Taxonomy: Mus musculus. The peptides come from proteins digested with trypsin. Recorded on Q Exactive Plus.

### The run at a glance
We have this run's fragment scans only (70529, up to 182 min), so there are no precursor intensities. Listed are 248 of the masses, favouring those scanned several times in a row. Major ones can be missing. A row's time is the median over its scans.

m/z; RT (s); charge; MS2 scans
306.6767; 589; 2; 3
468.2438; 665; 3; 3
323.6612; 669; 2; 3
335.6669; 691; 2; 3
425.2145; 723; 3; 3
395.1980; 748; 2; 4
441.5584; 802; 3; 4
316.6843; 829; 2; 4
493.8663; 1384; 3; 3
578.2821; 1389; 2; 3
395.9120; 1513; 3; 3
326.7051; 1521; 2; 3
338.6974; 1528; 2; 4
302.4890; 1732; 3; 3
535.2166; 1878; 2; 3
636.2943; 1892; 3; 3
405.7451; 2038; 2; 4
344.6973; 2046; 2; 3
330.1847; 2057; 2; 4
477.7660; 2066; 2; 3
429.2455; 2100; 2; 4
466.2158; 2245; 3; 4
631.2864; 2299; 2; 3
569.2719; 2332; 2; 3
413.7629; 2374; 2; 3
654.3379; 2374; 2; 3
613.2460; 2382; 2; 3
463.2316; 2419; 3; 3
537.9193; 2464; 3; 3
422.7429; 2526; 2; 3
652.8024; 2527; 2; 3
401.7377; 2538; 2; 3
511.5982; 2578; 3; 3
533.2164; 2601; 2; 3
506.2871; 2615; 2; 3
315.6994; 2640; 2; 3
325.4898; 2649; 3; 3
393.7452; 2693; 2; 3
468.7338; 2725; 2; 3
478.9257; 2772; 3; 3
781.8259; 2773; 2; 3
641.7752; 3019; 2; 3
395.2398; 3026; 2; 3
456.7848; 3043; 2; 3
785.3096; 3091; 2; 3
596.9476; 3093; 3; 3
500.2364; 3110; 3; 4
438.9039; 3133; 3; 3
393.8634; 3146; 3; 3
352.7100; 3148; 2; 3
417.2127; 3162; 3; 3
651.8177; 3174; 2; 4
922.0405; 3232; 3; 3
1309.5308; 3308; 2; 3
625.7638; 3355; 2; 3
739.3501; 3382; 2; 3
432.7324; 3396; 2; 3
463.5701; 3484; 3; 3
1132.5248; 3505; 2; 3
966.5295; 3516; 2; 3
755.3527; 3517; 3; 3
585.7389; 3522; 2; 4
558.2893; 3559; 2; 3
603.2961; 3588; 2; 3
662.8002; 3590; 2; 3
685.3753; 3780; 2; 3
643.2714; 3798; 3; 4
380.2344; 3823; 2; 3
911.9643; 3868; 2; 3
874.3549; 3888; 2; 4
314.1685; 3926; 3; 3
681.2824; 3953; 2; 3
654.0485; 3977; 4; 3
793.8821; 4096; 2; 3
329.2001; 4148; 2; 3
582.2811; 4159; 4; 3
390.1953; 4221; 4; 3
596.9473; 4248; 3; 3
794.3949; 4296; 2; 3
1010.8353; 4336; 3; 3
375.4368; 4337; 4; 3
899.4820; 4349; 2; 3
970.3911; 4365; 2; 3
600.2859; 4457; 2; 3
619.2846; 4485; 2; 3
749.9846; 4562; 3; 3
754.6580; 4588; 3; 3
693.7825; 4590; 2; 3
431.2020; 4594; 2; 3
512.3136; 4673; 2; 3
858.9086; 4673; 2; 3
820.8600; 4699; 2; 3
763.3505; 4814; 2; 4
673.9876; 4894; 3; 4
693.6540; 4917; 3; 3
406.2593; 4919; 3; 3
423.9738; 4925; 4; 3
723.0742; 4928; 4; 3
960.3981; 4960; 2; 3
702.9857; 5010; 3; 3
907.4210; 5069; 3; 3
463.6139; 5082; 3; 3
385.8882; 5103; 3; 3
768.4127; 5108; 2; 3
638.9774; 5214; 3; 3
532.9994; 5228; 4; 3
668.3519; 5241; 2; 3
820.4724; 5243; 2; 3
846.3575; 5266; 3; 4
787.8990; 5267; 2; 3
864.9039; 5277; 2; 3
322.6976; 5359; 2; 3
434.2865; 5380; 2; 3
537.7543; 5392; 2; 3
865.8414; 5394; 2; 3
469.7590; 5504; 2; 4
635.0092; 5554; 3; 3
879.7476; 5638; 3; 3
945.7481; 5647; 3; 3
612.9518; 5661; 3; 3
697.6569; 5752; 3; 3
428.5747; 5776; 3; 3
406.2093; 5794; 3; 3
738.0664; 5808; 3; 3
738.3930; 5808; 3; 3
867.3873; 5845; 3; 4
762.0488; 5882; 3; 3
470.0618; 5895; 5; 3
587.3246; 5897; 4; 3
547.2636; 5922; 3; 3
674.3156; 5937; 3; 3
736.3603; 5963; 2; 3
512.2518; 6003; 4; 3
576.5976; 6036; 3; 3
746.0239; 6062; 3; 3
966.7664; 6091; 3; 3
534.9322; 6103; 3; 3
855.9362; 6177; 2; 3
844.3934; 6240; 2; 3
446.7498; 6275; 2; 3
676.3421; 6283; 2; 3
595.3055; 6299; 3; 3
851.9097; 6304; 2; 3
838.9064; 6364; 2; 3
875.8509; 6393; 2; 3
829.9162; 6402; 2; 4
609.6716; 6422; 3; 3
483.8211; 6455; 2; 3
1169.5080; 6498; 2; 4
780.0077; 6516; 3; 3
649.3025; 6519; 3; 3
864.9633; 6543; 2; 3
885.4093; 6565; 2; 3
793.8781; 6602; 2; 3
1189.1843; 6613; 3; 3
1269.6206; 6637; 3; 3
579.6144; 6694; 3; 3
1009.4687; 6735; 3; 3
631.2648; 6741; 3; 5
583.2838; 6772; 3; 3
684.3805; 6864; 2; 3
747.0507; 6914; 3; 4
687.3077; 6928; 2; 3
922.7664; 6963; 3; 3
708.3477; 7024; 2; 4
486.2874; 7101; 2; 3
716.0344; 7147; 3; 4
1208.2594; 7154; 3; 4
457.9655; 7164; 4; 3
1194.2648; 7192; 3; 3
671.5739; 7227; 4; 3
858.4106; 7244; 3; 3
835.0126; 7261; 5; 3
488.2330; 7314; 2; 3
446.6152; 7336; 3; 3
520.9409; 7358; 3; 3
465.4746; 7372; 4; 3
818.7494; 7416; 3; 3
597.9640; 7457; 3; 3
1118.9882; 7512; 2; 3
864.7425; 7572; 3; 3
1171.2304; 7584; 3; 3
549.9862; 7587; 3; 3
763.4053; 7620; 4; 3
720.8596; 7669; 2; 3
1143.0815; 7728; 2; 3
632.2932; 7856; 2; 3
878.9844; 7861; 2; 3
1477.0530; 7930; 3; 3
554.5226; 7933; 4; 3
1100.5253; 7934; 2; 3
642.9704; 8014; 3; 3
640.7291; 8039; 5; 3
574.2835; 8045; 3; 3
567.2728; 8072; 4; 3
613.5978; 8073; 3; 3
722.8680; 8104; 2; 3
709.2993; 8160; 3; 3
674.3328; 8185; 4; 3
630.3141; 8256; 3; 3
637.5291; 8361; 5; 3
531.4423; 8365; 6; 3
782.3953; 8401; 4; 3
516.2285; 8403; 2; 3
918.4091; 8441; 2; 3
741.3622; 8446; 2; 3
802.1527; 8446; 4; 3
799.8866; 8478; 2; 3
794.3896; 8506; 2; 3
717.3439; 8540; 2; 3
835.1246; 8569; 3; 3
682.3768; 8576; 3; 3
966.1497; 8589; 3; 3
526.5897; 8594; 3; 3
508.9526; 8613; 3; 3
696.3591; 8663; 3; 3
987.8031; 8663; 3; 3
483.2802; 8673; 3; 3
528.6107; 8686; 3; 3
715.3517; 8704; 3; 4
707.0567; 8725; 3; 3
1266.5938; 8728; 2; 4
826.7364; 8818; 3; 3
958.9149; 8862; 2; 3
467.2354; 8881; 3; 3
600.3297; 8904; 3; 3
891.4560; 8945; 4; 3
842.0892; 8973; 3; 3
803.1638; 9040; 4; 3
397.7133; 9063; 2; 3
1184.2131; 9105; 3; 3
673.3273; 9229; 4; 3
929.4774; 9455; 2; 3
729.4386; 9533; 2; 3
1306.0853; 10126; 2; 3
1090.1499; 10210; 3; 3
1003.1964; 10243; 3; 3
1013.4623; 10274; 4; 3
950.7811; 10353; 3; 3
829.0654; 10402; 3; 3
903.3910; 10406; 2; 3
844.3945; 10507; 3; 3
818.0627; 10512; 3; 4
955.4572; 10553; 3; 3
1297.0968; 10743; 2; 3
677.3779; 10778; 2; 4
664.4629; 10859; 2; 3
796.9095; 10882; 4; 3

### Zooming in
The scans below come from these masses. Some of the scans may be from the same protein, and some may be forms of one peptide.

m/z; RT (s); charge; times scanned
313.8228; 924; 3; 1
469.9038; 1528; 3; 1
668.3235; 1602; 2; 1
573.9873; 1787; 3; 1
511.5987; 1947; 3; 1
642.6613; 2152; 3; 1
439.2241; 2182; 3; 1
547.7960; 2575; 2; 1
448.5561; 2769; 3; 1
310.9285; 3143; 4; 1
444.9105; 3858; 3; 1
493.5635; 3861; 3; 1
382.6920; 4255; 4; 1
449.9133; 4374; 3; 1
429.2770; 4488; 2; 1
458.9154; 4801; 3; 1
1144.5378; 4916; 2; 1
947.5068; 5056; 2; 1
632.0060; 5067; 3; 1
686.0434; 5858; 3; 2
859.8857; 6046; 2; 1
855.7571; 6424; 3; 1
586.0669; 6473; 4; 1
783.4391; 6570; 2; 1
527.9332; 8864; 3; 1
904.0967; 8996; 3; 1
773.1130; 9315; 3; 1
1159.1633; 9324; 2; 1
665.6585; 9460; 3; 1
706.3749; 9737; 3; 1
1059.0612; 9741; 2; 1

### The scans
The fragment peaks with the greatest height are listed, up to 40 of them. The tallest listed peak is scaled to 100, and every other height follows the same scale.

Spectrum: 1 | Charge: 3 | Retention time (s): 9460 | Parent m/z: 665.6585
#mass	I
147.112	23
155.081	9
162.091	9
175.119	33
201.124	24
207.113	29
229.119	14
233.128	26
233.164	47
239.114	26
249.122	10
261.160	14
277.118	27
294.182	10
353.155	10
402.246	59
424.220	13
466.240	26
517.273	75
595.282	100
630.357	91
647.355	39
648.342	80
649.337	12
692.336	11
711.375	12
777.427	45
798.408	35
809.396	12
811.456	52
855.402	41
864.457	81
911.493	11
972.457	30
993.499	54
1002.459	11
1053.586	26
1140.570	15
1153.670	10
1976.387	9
Rank 1: unidentified

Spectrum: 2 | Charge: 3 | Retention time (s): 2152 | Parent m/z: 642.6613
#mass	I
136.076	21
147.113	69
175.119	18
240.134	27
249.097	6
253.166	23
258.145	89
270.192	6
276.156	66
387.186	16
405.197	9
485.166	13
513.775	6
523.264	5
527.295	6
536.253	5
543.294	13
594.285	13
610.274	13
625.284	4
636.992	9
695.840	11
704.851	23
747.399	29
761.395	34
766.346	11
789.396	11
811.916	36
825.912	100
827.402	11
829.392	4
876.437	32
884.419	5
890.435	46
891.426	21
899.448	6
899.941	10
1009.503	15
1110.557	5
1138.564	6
Rank 1: IRQEDGQGPRPSSIEEK, confident
Protein: Caskin-1 (Caskin1, Q6P9K8)
Labelled peaks:
  147.113 y1
  253.166 b2-NH3
  258.145 y2-H2O
  270.192 b2
  276.156 y2
  387.186 y3-H2O
  405.197 y3
  527.295 b4
  636.992 p-NH3^3
  695.840 b13-H2O^2
  704.851 b13^2
  761.395 b14^2
  789.396 y7
  825.912 b15^2
  827.402 b7
  884.419 b8
  890.435 b16^2

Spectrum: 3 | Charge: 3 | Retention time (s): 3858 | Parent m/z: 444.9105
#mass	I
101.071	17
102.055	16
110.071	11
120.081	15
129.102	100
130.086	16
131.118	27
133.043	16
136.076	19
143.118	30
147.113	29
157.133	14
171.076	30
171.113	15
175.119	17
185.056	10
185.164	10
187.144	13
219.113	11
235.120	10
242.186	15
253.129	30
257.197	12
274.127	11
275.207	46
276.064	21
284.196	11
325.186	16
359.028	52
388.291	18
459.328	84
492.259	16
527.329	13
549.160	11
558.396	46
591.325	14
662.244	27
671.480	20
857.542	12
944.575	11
Rank 1: LC(+57.02)DSGELVAIKK, confident
Protein: Glycogen synthase kinase-3 beta (Gsk3b, Q9WV60)
Labelled peaks:
  102.055 imm(E)
  129.102 y1-H2O
  130.086 y1-NH3
  133.043 imm(C(cam))
  147.113 y1
  257.197 y2-H2O
  275.207 y2
  284.196 int(LVA)
  388.291 y3
  459.328 y4
  558.396 y5
  662.244 b6
  671.480 y6
  857.542 y8
  944.575 y9

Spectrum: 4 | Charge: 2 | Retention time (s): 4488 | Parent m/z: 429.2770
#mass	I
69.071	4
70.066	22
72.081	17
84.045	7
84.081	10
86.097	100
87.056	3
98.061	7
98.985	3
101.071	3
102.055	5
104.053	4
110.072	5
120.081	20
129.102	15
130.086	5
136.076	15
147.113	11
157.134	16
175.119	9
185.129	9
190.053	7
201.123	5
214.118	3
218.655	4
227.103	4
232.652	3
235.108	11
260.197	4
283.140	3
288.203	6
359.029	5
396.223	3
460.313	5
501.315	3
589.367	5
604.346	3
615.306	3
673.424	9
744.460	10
Rank 1: IANVSILK, confident
Protein: Vacuolar protein sorting-associated protein 33B (Vps33b, P59016)
Labelled peaks:
  72.081 imm(V)
  84.081 imm(K-NH3)
  86.097 imm(L/I)
  87.056 imm(N)
  129.102 y1-H2O
  130.086 y1-NH3
  147.113 y1
  157.134 a2
  185.129 b2
  201.123 int(SI)
  214.118 int(NV)
  260.197 y2
  460.313 y4
  673.424 y6
  744.460 y7

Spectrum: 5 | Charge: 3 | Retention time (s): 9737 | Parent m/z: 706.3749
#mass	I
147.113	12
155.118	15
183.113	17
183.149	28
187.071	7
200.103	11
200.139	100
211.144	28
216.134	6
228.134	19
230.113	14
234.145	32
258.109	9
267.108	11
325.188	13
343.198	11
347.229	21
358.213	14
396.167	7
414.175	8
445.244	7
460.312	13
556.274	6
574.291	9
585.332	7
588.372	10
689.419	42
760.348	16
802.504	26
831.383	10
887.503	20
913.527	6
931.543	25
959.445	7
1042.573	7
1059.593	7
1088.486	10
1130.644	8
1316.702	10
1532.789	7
Rank 1: NLPLFSEGEAQELTQILSK, confident
Protein: Synaptosomal-associated protein 47 (Snap47, Q8R570)
Labelled peaks:
  147.113 y1
  183.149 int(LP-CO)
  187.071 int(EG)
  200.103 int(AQ)
  200.139 a2
  211.144 int(LP)
  216.134 y2-H2O
  228.134 b2
  230.113 int(TQ)
  234.145 y2
  258.109 int(QE)
  325.188 b3
  343.198 int(LTQ)
  347.229 y3
  358.213 int(PLF)
  445.244 int(PLFS)
  460.312 y4
  574.291 int(PLFSE)
  588.372 y5
  689.419 y6
  802.504 y7
  913.527 y8-H2O
  931.543 y8
  1042.573 y9-NH3
  1059.593 y9
  1130.644 y10
  1316.702 y12
  1532.789 y14

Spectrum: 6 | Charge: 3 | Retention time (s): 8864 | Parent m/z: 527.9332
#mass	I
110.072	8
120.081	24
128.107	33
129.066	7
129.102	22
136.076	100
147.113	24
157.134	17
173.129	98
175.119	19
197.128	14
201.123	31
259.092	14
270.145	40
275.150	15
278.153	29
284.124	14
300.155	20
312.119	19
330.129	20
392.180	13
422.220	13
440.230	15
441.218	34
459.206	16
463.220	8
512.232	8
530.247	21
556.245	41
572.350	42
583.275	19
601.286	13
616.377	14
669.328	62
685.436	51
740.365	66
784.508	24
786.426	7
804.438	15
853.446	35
Rank 1: TVEEAAQLALDYMK, confident
Protein: Isoaspartyl peptidase/L-asparaginase (Asrgl1, Q8C0M9)
Labelled peaks:
  129.102 y1-H2O
  136.076 imm(Y)
  147.113 y1
  173.129 a2
  201.123 b2
  259.092 int(EE)
  278.153 y2
  300.155 int(ALD)
  312.119 int(EEA-H2O)
  330.129 int(EEA)
  392.180 int(LDY)
  441.218 y3
  459.206 b4
  463.220 int(ALDY)
  512.232 b5-H2O
  530.247 b5
  556.245 y4
  583.275 b6-H2O
  601.286 b6
  669.328 y5
  740.365 y6
  853.446 y7

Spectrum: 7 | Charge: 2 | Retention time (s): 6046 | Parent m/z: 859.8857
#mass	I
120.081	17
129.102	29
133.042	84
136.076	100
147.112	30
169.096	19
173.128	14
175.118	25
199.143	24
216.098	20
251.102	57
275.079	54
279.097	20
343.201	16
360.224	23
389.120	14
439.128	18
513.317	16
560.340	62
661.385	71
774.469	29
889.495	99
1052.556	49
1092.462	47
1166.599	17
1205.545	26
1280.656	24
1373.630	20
Rank 1: DYC(+57.02)NNYDLTSLNVK, confident
Protein: Caskin-1 (Caskin1, Q6P9K8)
Labelled peaks:
  129.102 y1-H2O
  133.042 imm(C(cam))
  136.076 imm(Y)
  147.112 y1
  251.102 a2
  275.079 int(C(+57.02)N)
  279.097 b2
  360.224 y3
  389.120 int(C(+57.02)NN)
  439.128 b3
  560.340 y5
  661.385 y6
  774.469 y7
  889.495 y8
  1052.556 y9
  1166.599 y10

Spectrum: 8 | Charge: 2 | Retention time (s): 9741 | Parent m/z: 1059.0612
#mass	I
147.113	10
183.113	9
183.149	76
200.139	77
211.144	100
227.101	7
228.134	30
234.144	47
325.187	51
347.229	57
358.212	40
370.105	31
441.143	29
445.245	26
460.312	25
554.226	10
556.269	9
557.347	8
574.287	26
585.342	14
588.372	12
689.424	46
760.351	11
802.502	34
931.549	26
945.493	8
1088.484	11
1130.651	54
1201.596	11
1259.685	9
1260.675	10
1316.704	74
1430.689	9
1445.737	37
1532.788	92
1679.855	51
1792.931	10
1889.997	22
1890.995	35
The same neutral mass as scan 5, at another charge and at about the same time. The peaks in common include that scan's y4, y5, y6, y7, y8, y10, y12 and y14.
Rank 1: NLPLFSEGEAQELTQILSK, confident
Protein: Synaptosomal-associated protein 47 (Snap47, Q8R570)
Labelled peaks:
  147.113 y1
  183.149 int(LP-CO)
  200.139 a2
  211.144 int(LP)
  228.134 b2
  234.144 y2
  325.187 b3
  347.229 y3
  358.212 int(PLF)
  445.245 int(PLFS)
  460.312 y4
  557.347 a5
  574.287 int(PLFSE)
  585.342 b5
  588.372 y5
  689.424 y6
  802.502 y7
  931.549 y8
  945.493 y17^2
  1130.651 y10
  1259.685 y11
  1316.704 y12
  1445.737 y13
  1532.788 y14
  1679.855 y15
  1792.931 y16
  1889.997 y17
  1890.995 y17+i

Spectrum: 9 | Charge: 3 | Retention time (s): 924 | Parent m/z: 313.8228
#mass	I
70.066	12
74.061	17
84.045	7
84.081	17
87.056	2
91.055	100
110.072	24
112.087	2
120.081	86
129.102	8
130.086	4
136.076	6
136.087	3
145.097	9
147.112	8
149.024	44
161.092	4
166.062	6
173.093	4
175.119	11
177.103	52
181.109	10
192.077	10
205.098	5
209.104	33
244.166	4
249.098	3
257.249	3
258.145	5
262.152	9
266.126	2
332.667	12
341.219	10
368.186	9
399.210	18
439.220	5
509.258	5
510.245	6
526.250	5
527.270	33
Rank 1: GFAHQHSR, confident
Protein: Serine/threonine-protein kinase 25 (Stk25, Q9Z2W1)
Labelled peaks:
  84.045 imm(Q-NH3)
  110.072 imm(H)
  112.087 imm(R-NH3)
  120.081 imm(F)
  175.119 y1
  177.103 a2
  181.109 int(AH-CO)
  205.098 b2
  209.104 int(AH)
  262.152 y2
  266.126 int(HQ)
  332.667 y5^2
  368.186 y6^2
  399.210 y3
  509.258 y4-H2O
  510.245 y4-NH3
  527.270 y4

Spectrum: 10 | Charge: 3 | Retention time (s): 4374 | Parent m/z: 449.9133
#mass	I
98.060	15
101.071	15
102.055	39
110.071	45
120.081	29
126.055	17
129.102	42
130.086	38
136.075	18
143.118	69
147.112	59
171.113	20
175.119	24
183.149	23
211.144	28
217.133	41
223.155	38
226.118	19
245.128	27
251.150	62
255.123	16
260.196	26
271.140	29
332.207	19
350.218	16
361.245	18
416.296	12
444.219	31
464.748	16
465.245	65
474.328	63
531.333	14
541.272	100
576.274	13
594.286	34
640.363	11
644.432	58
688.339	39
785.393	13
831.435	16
Rank 1: none found

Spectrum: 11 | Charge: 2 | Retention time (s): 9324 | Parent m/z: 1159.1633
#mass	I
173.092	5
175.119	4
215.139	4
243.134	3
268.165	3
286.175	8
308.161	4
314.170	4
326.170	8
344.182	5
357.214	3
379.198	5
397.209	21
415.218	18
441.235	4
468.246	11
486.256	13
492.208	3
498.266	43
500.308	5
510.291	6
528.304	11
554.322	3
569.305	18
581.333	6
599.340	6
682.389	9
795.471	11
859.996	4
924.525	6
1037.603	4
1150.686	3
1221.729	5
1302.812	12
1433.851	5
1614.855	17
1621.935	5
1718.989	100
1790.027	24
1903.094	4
Rank 1: TLAEIAKAELDGTILKSRPLR and a sodium ion in place of a proton (+21.982 Da), position not fixed by the fragments, possible
Protein: Paraspeckle component 1 (Pspc1, Q8R326), if the peptide is right
Labelled peaks:
  175.119 y1
  215.139 b2
  243.134 int(EI)
  268.165 b3-H2O
  286.175 b3
  314.170 int(LAE)
  397.209 b4-H2O
  415.218 b4
  500.308 a5
  510.291 b5-H2O
  528.304 b5
  581.333 b6-H2O
  599.340 b6
  859.996 y15^2
  1718.989 y15
  1790.027 y16
  1903.094 y17

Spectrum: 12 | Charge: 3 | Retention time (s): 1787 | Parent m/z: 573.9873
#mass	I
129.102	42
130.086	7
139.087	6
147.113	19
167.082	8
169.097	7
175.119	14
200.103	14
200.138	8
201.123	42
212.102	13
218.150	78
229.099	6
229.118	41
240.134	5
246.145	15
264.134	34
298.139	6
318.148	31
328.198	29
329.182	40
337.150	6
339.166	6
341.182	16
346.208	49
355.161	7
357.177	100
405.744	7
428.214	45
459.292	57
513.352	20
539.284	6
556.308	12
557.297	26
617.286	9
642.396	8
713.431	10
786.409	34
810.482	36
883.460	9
Rank 1: GTALHSSQKPAEPIKR, probable
Protein: Serine/threonine-protein kinase 25 (Stk25, Q9Z2W1)
Labelled peaks:
  175.119 y1
  200.138 y3-NH3^2
  212.102 b3-H2O
  405.744 y7^2
  513.352 y4
  642.396 y5
  713.431 y6
  810.482 y7

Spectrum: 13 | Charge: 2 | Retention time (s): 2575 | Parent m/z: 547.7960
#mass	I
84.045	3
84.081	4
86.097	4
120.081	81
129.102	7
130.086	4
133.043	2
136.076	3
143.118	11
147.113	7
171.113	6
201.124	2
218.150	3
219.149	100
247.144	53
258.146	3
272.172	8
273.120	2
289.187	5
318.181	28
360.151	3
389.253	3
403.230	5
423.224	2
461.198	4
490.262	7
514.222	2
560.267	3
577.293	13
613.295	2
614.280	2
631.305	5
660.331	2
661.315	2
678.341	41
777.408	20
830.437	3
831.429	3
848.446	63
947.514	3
Rank 1: FVAVTSSNAAK, confident
Protein: Dihydropyrimidinase-related protein 5 (Dpysl5, Q9EQF6)
Labelled peaks:
  84.081 imm(K-NH3)
  120.081 imm(F)
  129.102 y1-H2O
  130.086 y1-NH3
  143.118 int(VA-CO)
  147.113 y1
  171.113 int(VA)
  201.124 y2-NH3
  218.150 y2
  219.149 a2
  247.144 b2
  273.120 int(SNA)
  289.187 y3
  318.181 b3
  360.151 int(SSNA)
  403.230 y4
  490.262 y5
  560.267 y6-NH3
  577.293 y6
  660.331 y7-H2O
  661.315 y7-NH3
  678.341 y7
  777.408 y8
  830.437 y9-H2O
  848.446 y9
  947.514 y10

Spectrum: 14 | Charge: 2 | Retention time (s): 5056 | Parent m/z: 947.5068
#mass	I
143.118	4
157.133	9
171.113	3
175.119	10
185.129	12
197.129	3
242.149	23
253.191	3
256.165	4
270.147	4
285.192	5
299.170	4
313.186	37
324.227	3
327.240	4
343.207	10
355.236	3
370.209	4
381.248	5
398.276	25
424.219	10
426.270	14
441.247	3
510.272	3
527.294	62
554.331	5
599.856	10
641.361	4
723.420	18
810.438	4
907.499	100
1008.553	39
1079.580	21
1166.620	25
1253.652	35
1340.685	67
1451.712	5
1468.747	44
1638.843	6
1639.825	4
Rank 1: ALAGLQSSSATPSPVPSPAR, confident
Protein: Caskin-1 (Caskin1, Q6P9K8)
Labelled peaks:
  143.118 int(GL-CO)
  157.133 a2
  171.113 int(GL)
  175.119 y1
  185.129 b2
  197.129 int(PV)
  242.149 int(LQ)
  256.165 b3
  270.147 int(ATP)
  285.192 a4
  299.170 int(GLQ)
  313.186 b4
  343.207 y3
  355.236 int(LAGL)
  370.209 int(AGLQ)
  398.276 a5
  426.270 b5
  510.272 y5-NH3
  527.294 y5
  554.331 b6
  641.361 b7
  723.420 y7
  810.438 y8
  907.499 y9
  1008.553 y10
  1079.580 y11
  1166.620 y12
  1253.652 y13
  1340.685 y14
  1451.712 y15-NH3
  1468.747 y15
  1638.843 y17

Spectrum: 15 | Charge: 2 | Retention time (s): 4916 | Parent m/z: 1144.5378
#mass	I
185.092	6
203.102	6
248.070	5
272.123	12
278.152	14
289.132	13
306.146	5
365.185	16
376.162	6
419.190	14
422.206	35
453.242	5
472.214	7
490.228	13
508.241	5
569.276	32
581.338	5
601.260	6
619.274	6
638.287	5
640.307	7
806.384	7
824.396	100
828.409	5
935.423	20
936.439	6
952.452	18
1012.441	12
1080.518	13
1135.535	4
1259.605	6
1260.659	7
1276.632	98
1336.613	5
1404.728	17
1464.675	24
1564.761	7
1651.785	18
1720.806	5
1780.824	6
Rank 1: TTSFAESC(+57.02)KPVQQPSAFGSMK, confident
Protein: Glycogen synthase kinase-3 beta (Gsk3b, Q9WV60)
Labelled peaks:
  185.092 b2-H2O
  203.102 b2
  248.070 int(SC(+57.02))
  272.123 b3-H2O
  278.152 y2
  289.132 int(C(+57.02)K)
  306.146 int(SFA)
  365.185 y3
  376.162 int(SC(+57.02)K)
  419.190 b4-H2O
  422.206 y4
  453.242 int(PVQQ)
  490.228 b5-H2O
  508.241 b5
  569.276 y5
  619.274 b6-H2O
  640.307 y6
  806.384 y8-H2O
  824.396 y8
  935.423 y9-NH3
  952.452 y9
  1012.441 b9
  1080.518 y10
  1135.535 p-H2O^2
  1259.605 y12-NH3
  1276.632 y12
  1336.613 b12
  1404.728 y13
  1464.675 b13
  1564.761 y14
  1651.785 y15
  1780.824 y16

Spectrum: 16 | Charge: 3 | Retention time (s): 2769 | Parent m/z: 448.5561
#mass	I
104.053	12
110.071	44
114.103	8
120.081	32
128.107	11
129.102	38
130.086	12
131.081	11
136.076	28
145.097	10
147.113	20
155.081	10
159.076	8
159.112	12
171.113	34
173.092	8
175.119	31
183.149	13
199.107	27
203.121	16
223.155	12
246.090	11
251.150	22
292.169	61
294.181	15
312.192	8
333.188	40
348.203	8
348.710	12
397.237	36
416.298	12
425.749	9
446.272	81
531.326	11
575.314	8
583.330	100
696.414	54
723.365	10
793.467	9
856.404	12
Rank 1: ASVMVYDDTSKK, probable
Protein: Ena/VASP-like protein (Evl, P70429)
Labelled peaks:
  104.053 imm(M)
  129.102 y1-H2O
  130.086 y1-NH3
  131.081 a2
  136.076 imm(Y)
  147.113 y1
  159.076 b2
  856.404 y7

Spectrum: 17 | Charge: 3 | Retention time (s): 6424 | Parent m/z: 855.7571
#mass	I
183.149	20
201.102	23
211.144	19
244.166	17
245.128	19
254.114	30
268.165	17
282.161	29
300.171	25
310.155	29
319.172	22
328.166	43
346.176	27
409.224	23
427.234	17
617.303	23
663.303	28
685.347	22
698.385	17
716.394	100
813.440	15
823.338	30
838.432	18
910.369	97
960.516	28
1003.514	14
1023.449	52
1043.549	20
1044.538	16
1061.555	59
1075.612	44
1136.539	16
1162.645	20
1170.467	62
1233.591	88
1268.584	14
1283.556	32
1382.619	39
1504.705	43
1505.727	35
Rank 1: KGVSASSVPFTPSSPLLSC(+57.02)SQEGSR, probable
Protein: ARF GTPase-activating protein GIT1 (Git1, Q68FF6)
Labelled peaks:
  183.149 int(PL-CO)
  211.144 int(PL)
  245.128 y2-NH3
  268.165 b3-NH3
  319.172 y3
  328.166 int(PFT-H2O)
  346.176 int(PFT)
  617.303 y11^2
  663.303 y6
  698.385 b8-H2O
  716.394 b8
  813.440 b9
  823.338 y7
  910.369 y8
  960.516 b10
  1023.449 y9
  1043.549 b11-H2O
  1044.538 b11-NH3
  1061.555 b11
  1136.539 y10
  1233.591 y11
  1504.705 y14

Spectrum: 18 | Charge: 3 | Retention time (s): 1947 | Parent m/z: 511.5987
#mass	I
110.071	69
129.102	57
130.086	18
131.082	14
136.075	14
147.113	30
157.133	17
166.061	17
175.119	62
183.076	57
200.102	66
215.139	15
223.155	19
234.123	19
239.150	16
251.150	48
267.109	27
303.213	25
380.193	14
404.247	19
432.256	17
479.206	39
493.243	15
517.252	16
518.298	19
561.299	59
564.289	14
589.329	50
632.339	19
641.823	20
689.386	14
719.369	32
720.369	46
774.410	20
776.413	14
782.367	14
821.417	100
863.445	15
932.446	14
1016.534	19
Rank 1: LHHELENVEEKR, confident
Protein: Microtubule cross-linking factor 3 (Mtcl3, Q6NZL0)
Labelled peaks:
  110.071 imm(H)
  175.119 y1
  223.155 a2
  251.150 b2
  303.213 y2
  380.193 b6^2
  432.256 y3
  517.252 b4
  561.299 y4
  564.289 y9-H2O^2
  641.823 y10^2
  774.410 y6
  1016.534 y8

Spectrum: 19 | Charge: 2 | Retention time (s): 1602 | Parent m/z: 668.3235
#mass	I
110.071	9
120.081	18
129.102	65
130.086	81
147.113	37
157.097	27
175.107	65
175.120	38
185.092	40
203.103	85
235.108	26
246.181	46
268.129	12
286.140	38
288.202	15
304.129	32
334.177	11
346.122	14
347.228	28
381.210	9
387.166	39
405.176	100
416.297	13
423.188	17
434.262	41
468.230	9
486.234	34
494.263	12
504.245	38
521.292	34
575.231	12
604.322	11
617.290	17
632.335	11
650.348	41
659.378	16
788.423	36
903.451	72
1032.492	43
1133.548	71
Rank 1: TTTEDENEKLR, confident
Protein: Microtubule cross-linking factor 3 (Mtcl3, Q6NZL0)
Labelled peaks:
  175.107 a2
  175.120 y1
  185.092 b2-H2O
  203.103 b2
  286.140 b3-H2O
  288.202 y2
  346.122 int(TED)
  416.297 y3
  659.378 y5
  788.423 y6
  903.451 y7
  1032.492 y8
  1133.548 y9

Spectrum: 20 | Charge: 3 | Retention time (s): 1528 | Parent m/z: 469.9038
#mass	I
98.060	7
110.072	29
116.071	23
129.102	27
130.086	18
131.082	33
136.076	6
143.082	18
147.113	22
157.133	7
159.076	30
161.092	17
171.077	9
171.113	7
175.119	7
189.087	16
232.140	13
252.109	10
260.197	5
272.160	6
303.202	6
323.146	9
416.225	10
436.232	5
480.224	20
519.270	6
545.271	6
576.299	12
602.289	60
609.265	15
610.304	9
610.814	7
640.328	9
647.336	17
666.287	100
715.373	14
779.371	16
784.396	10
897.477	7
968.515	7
Rank 1: STGGHALHAGSEGVK, confident
Protein: Caskin-1 (Caskin1, Q6P9K8)
Labelled peaks:
  110.072 imm(H)
  129.102 y1-H2O
  130.086 y1-NH3
  147.113 y1
  161.092 a2
  171.077 b2-H2O
  189.087 b2
  252.109 int(GGH)
  303.202 y3
  323.146 int(GGHA)
  576.299 y6
  647.336 y7
  784.396 y8
  897.477 y9
  968.515 y10

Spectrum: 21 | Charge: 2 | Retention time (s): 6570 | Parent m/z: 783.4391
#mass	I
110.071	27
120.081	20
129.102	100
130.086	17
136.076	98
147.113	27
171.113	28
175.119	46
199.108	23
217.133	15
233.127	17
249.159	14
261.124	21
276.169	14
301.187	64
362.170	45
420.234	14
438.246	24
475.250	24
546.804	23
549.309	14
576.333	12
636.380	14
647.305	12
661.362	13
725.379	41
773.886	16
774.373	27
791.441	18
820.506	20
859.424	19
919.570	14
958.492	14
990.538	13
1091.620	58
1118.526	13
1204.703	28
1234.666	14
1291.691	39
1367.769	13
Rank 1: TPYLGDVAIVVHPGK, confident
Protein: Dihydropyrimidinase-related protein 5 (Dpysl5, Q9EQF6)
Labelled peaks:
  110.071 imm(H)
  129.102 y1-H2O
  130.086 y1-NH3
  136.076 imm(Y)
  147.113 y1
  171.113 a2
  199.108 b2
  233.127 int(PY-CO)
  261.124 int(PY)
  301.187 y3
  362.170 b3
  420.234 y4-H2O
  438.246 y4
  475.250 b4
  636.380 y6
  647.305 b6
  820.506 y8
  919.570 y9
  1091.620 y11
  1204.703 y12
  1367.769 y13

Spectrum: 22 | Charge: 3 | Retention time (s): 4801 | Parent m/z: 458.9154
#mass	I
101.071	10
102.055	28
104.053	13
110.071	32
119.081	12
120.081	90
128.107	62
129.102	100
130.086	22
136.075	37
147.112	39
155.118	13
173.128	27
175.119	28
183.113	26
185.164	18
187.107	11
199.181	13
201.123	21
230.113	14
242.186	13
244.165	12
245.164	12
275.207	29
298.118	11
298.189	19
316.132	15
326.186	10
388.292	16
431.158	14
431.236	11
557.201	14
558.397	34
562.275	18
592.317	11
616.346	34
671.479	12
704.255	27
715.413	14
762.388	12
Compared with scan 3, this peptide measures about 42.01 Da heavier. Shared peaks include scan 3's y1, y2, y3, y5 and y6. Shifted by that mass: scan 3's b6 to 704.255.
Rank 1: (+42.01)-LC(+57.02)DSGELVAIKK, probable
Protein: Glycogen synthase kinase-3 beta (Gsk3b, Q9WV60)
Labelled peaks:
  102.055 imm(E)
  128.107 a1
  129.102 y1-H2O
  130.086 y1-NH3
  147.112 y1
  275.207 y2
  298.118 b2-H2O
  316.132 b2
  388.292 y3
  431.158 b3
  557.201 b5-H2O
  558.397 y5
  671.479 y6
  704.255 b6

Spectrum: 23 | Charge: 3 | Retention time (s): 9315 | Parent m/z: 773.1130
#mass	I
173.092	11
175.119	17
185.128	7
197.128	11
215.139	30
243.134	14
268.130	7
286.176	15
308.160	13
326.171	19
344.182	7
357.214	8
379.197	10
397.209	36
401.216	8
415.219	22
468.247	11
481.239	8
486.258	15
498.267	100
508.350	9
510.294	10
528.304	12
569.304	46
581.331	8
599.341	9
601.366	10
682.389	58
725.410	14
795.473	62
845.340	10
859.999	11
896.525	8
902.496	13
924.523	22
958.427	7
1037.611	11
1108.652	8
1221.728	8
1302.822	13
Rank 1: TLAEIAKAELDGTILKSRPLR with a sodium ion in place of a proton (+21.982 Da) (unlocalised), possible
Protein: Paraspeckle component 1 (Pspc1, Q8R326), if the peptide is right
Labelled peaks:
  175.119 y1
  197.128 b2-H2O
  215.139 b2
  286.176 b3
  397.209 b4-H2O
  415.219 b4
  510.294 b5-H2O
  528.304 b5
  581.331 b6-H2O
  599.341 b6
  859.999 y15^2
  1108.652 y20^2

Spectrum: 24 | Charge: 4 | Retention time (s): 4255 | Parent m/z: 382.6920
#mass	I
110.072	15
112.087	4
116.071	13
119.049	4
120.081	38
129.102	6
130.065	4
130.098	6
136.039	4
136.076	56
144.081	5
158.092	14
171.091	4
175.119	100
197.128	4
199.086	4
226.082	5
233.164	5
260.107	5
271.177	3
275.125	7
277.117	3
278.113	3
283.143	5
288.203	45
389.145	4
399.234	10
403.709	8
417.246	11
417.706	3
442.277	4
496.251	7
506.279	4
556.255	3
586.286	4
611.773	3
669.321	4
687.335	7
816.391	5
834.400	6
Rank 1: (+26.02)-IWHHSFYNELR, probable
Protein: Actin, aortic smooth muscle (Acta2, P62737) (or a close relative)
Labelled peaks:
  110.072 imm(H)
  112.087 imm(R-NH3)
  120.081 imm(F)
  136.076 imm(Y)
  158.092 y1-NH3
  175.119 y1
  271.177 y2-NH3
  275.125 int(HH)
  278.113 int(YN)
  288.203 y2
  399.234 y3-H2O
  417.246 y3
  417.706 b6^2
  556.255 b8^2
  611.773 b9-H2O^2
  669.321 b5-H2O
  687.335 b5
  816.391 b6-H2O
  834.400 b6

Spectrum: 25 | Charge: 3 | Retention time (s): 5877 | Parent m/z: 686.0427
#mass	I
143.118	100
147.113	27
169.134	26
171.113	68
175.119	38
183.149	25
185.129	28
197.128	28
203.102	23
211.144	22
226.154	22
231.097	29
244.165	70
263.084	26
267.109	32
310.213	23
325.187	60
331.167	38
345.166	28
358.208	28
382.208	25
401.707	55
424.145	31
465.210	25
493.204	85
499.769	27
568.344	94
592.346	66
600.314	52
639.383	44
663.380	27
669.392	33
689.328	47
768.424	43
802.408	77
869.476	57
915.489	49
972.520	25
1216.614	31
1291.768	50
Rank 1: RSIPNVTKSTGVQTSPDLR, unlikely; or GLPKTQNGEIVQFKGWPR isolated at M+1, unlikely
More than one sequence is compatible with the scan.
Labelled peaks for the leading candidate:
  175.119 y1
  325.187 b6-H2O^2
  768.424 b7
  915.489 y8
  972.520 y9

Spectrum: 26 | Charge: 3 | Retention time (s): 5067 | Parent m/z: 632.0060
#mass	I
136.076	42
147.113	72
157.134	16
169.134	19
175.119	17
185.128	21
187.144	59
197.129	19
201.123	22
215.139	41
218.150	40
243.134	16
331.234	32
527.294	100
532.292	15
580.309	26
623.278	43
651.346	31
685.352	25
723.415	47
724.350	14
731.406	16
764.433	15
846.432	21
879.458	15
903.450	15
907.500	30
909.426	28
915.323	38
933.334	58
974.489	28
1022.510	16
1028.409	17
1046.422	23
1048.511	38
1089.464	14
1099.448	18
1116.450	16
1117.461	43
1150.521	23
The same neutral mass as scan 14, at another charge and at about the same time. Shared peaks include that scan's b2, y1, y5, y7 and y9.
Rank 1: ALAGLQSSSATPSPVPSPAR, probable
Protein: Caskin-1 (Caskin1, Q6P9K8)
Labelled peaks:
  157.134 a2
  175.119 y1
  185.128 b2
  527.294 y5
  723.415 y7
  846.432 y18-H2O^2
  907.500 y9
Likely also present: QQM(+15.99)EEKDLDIAGFTQK [z=3] - y1 147.113, y5 580.309, y6 651.346, y7 764.433, y8 879.458

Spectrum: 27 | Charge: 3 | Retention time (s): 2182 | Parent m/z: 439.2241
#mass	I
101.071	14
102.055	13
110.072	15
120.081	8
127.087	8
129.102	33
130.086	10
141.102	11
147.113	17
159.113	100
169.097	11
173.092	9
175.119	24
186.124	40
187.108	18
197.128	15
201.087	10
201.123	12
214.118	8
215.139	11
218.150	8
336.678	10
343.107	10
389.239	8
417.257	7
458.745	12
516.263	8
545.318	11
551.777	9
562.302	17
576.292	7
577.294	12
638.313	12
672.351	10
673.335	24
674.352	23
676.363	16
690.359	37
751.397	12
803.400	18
Rank 1: NVADLEEQNKR, confident
Protein: Microtubule cross-linking factor 3 (Mtcl3, Q6NZL0)
Labelled peaks:
  101.071 imm(Q)
  102.055 imm(E)
  175.119 y1
  186.124 a2
  214.118 b2
  417.257 y3
  458.745 y7^2
  516.263 y8^2
  545.318 y4
  551.777 y9^2
  674.352 y5
  803.400 y6

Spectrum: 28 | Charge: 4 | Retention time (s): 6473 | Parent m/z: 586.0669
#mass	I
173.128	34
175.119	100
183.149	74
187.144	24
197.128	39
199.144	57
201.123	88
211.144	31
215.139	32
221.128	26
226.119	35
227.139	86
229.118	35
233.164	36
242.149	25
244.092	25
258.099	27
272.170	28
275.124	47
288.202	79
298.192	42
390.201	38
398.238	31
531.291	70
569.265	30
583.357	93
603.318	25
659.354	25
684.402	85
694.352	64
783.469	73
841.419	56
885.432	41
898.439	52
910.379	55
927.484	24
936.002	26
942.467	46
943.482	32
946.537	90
Rank 1: VENKPALSANEQLC(+57.02)FLVRPR, probable
Protein: Vacuolar protein sorting-associated protein 33B (Vps33b, P59016)
Labelled peaks:
  175.119 y1
  201.123 a2
  229.118 b2
  272.170 y2
  659.354 y10^2
  927.484 y16-NH3^2
  936.002 y16^2

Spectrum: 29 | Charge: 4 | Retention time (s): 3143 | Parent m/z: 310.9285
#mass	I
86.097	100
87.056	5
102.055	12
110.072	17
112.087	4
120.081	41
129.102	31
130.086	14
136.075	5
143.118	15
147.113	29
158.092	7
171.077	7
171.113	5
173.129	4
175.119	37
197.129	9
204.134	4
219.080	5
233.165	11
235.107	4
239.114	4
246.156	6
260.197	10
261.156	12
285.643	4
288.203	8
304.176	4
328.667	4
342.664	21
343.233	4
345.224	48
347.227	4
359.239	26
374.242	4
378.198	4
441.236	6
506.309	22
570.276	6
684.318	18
Rank 1: FRHENVIGIR, confident
Protein: Mitogen-activated protein kinase 3 (Mapk3, Q63844)
Labelled peaks:
  86.097 imm(L/I)
  87.056 imm(N)
  102.055 imm(E)
  110.072 imm(H)
  112.087 imm(R-NH3)
  120.081 imm(F)
  143.118 int(IG-CO)
  158.092 y1-NH3
  171.113 int(IG)
  175.119 y1
  285.643 b4^2
  288.203 y2
  304.176 b2
  342.664 b5^2
  345.224 y3
  441.236 b3
  570.276 b4
  684.318 b5

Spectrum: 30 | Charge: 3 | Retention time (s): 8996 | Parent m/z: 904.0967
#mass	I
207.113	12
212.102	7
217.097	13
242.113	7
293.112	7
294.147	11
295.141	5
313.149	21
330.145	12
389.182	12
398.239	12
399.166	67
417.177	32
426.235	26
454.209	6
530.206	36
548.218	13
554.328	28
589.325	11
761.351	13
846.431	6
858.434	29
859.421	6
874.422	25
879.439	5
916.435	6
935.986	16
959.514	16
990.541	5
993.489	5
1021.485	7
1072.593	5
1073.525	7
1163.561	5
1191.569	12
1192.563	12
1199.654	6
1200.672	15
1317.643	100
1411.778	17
Rank 1: (-17.03)-QAFSMYEPGSALKPFGGTPGDELATR, probable
Protein: ARF GTPase-activating protein GIT1 (Git1, Q68FF6)
Labelled peaks:
  242.113 int(PGS)
  293.112 int(YE)
  313.149 int(PGSA)
  330.145 b3
  389.182 a4
  399.166 b4-H2O
  417.177 b4
  426.235 int(PGSAL)
  530.206 b5-H2O
  548.218 b5
  554.328 int(PGSALK)
  589.325 y5
  858.434 y8
  935.986 y19^2
  1073.525 y11
  1317.643 y13

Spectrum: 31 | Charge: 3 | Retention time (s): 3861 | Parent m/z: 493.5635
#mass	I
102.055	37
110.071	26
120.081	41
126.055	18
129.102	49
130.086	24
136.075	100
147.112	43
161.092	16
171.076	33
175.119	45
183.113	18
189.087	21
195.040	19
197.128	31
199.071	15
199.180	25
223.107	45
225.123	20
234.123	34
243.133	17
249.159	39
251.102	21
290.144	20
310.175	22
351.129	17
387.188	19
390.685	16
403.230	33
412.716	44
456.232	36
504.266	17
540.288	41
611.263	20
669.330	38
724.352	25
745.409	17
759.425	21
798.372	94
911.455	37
Rank 1: ESTSYIEEHIDR, confident
Protein: Vacuolar protein sorting-associated protein 33B (Vps33b, P59016)
Labelled peaks:
  102.055 a1
  110.071 imm(H)
  136.075 imm(Y)
  175.119 y1
  189.087 a2
  199.071 b2-H2O
  223.107 int(SY-CO)
  225.123 int(IE-H2O)
  243.133 int(IE)
  251.102 int(SY)
  290.144 y2
  390.685 y6-H2O^2
  403.230 y3
  456.232 y7^2
  540.288 y4
  669.330 y5
  798.372 y6
  911.455 y7

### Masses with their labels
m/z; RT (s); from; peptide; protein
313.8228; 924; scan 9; GFAHQHSR; Stk25
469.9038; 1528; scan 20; STGGHALHAGSEGVK; Caskin1
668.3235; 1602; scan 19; TTTEDENEKLR; Mtcl3
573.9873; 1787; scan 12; GTALHSSQKPAEPIKR; Stk25
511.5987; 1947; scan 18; LHHELENVEEKR; Mtcl3
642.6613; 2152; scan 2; IRQEDGQGPRPSSIEEK; Caskin1
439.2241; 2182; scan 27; NVADLEEQNKR; Mtcl3
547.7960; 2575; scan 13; FVAVTSSNAAK; Dpysl5
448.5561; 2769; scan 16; ASVMVYDDTSKK; Evl
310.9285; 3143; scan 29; FRHENVIGIR; Mapk3
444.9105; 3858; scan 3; LC(+57.02)DSGELVAIKK; Gsk3b
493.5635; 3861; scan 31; ESTSYIEEHIDR; Vps33b
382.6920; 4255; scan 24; (+26.02)-IWHHSFYNELR; Acta2 (or a close relative)
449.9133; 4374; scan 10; unknown; -
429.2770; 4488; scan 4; IANVSILK; Vps33b
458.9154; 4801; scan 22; (+42.01)-LC(+57.02)DSGELVAIKK; Gsk3b
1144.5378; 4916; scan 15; TTSFAESC(+57.02)KPVQQPSAFGSMK; Gsk3b
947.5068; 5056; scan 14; ALAGLQSSSATPSPVPSPAR; Caskin1
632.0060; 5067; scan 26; ALAGLQSSSATPSPVPSPAR; Caskin1
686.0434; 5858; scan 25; RSIPNVTKSTGVQTSPDLR (only a guess); -
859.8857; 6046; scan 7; DYC(+57.02)NNYDLTSLNVK; Caskin1
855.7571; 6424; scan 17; KGVSASSVPFTPSSPLLSC(+57.02)SQEGSR; Git1
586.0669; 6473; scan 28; VENKPALSANEQLC(+57.02)FLVRPR; Vps33b
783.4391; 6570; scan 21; TPYLGDVAIVVHPGK; Dpysl5
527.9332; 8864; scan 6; TVEEAAQLALDYMK; Asrgl1
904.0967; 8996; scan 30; (-17.03)-QAFSMYEPGSALKPFGGTPGDELATR; Git1
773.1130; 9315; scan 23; TLAEIAKAELDGTILKSRPLR and a sodium ion in place of a proton (+21.982 Da), position not fixed by the fragments (only a guess); Pspc1, if the peptide is right
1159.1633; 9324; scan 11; TLAEIAKAELDGTILKSRPLR plus a sodium ion in place of a proton (+21.982 Da), site not determined (only a guess); Pspc1, if the peptide is right
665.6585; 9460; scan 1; unknown; -
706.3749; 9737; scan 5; NLPLFSEGEAQELTQILSK; Snap47
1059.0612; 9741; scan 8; NLPLFSEGEAQELTQILSK; Snap47

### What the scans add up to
- Scans 2, 7, 14, 20 and 26: 4 peptides of Caskin-1 (Caskin1, Q6P9K8). These scans cover residues 291-304, 399-413, 1288-1307 and 1390-1406 of its 1431 residues.
- Scans 3, 15 and 22: 2 peptides of Glycogen synthase kinase-3 beta (Gsk3b, Q9WV60). These scans cover residues 7-27 and 75-86 of its 420 residues.
- Scans 4, 28 and 31: 3 peptides of Vacuolar protein sorting-associated protein 33B (Vps33b, P59016). These scans cover residues 52-59, 69-88 and 378-389 of its 617 residues.
- Scans 9 and 12: 2 peptides of Serine/threonine-protein kinase 25 (Stk25, Q9Z2W1). These scans cover residues 6-13 and 336-351 of its 426 residues.
- Scans 13 and 21: 2 peptides of Dihydropyrimidinase-related protein 5 (Dpysl5, Q9EQF6). These scans cover residues 373-383 and 490-504 of its 564 residues.
- Scans 17 and 30: 2 peptides of ARF GTPase-activating protein GIT1 (Git1, Q68FF6). These scans cover residues 514-539 and 567-591 of its 770 residues.
- Scans 18, 19 and 27: 3 peptides of Microtubule cross-linking factor 3 (Mtcl3, Q6NZL0). These scans cover residues 449-471 and 660-670 of its 945 residues.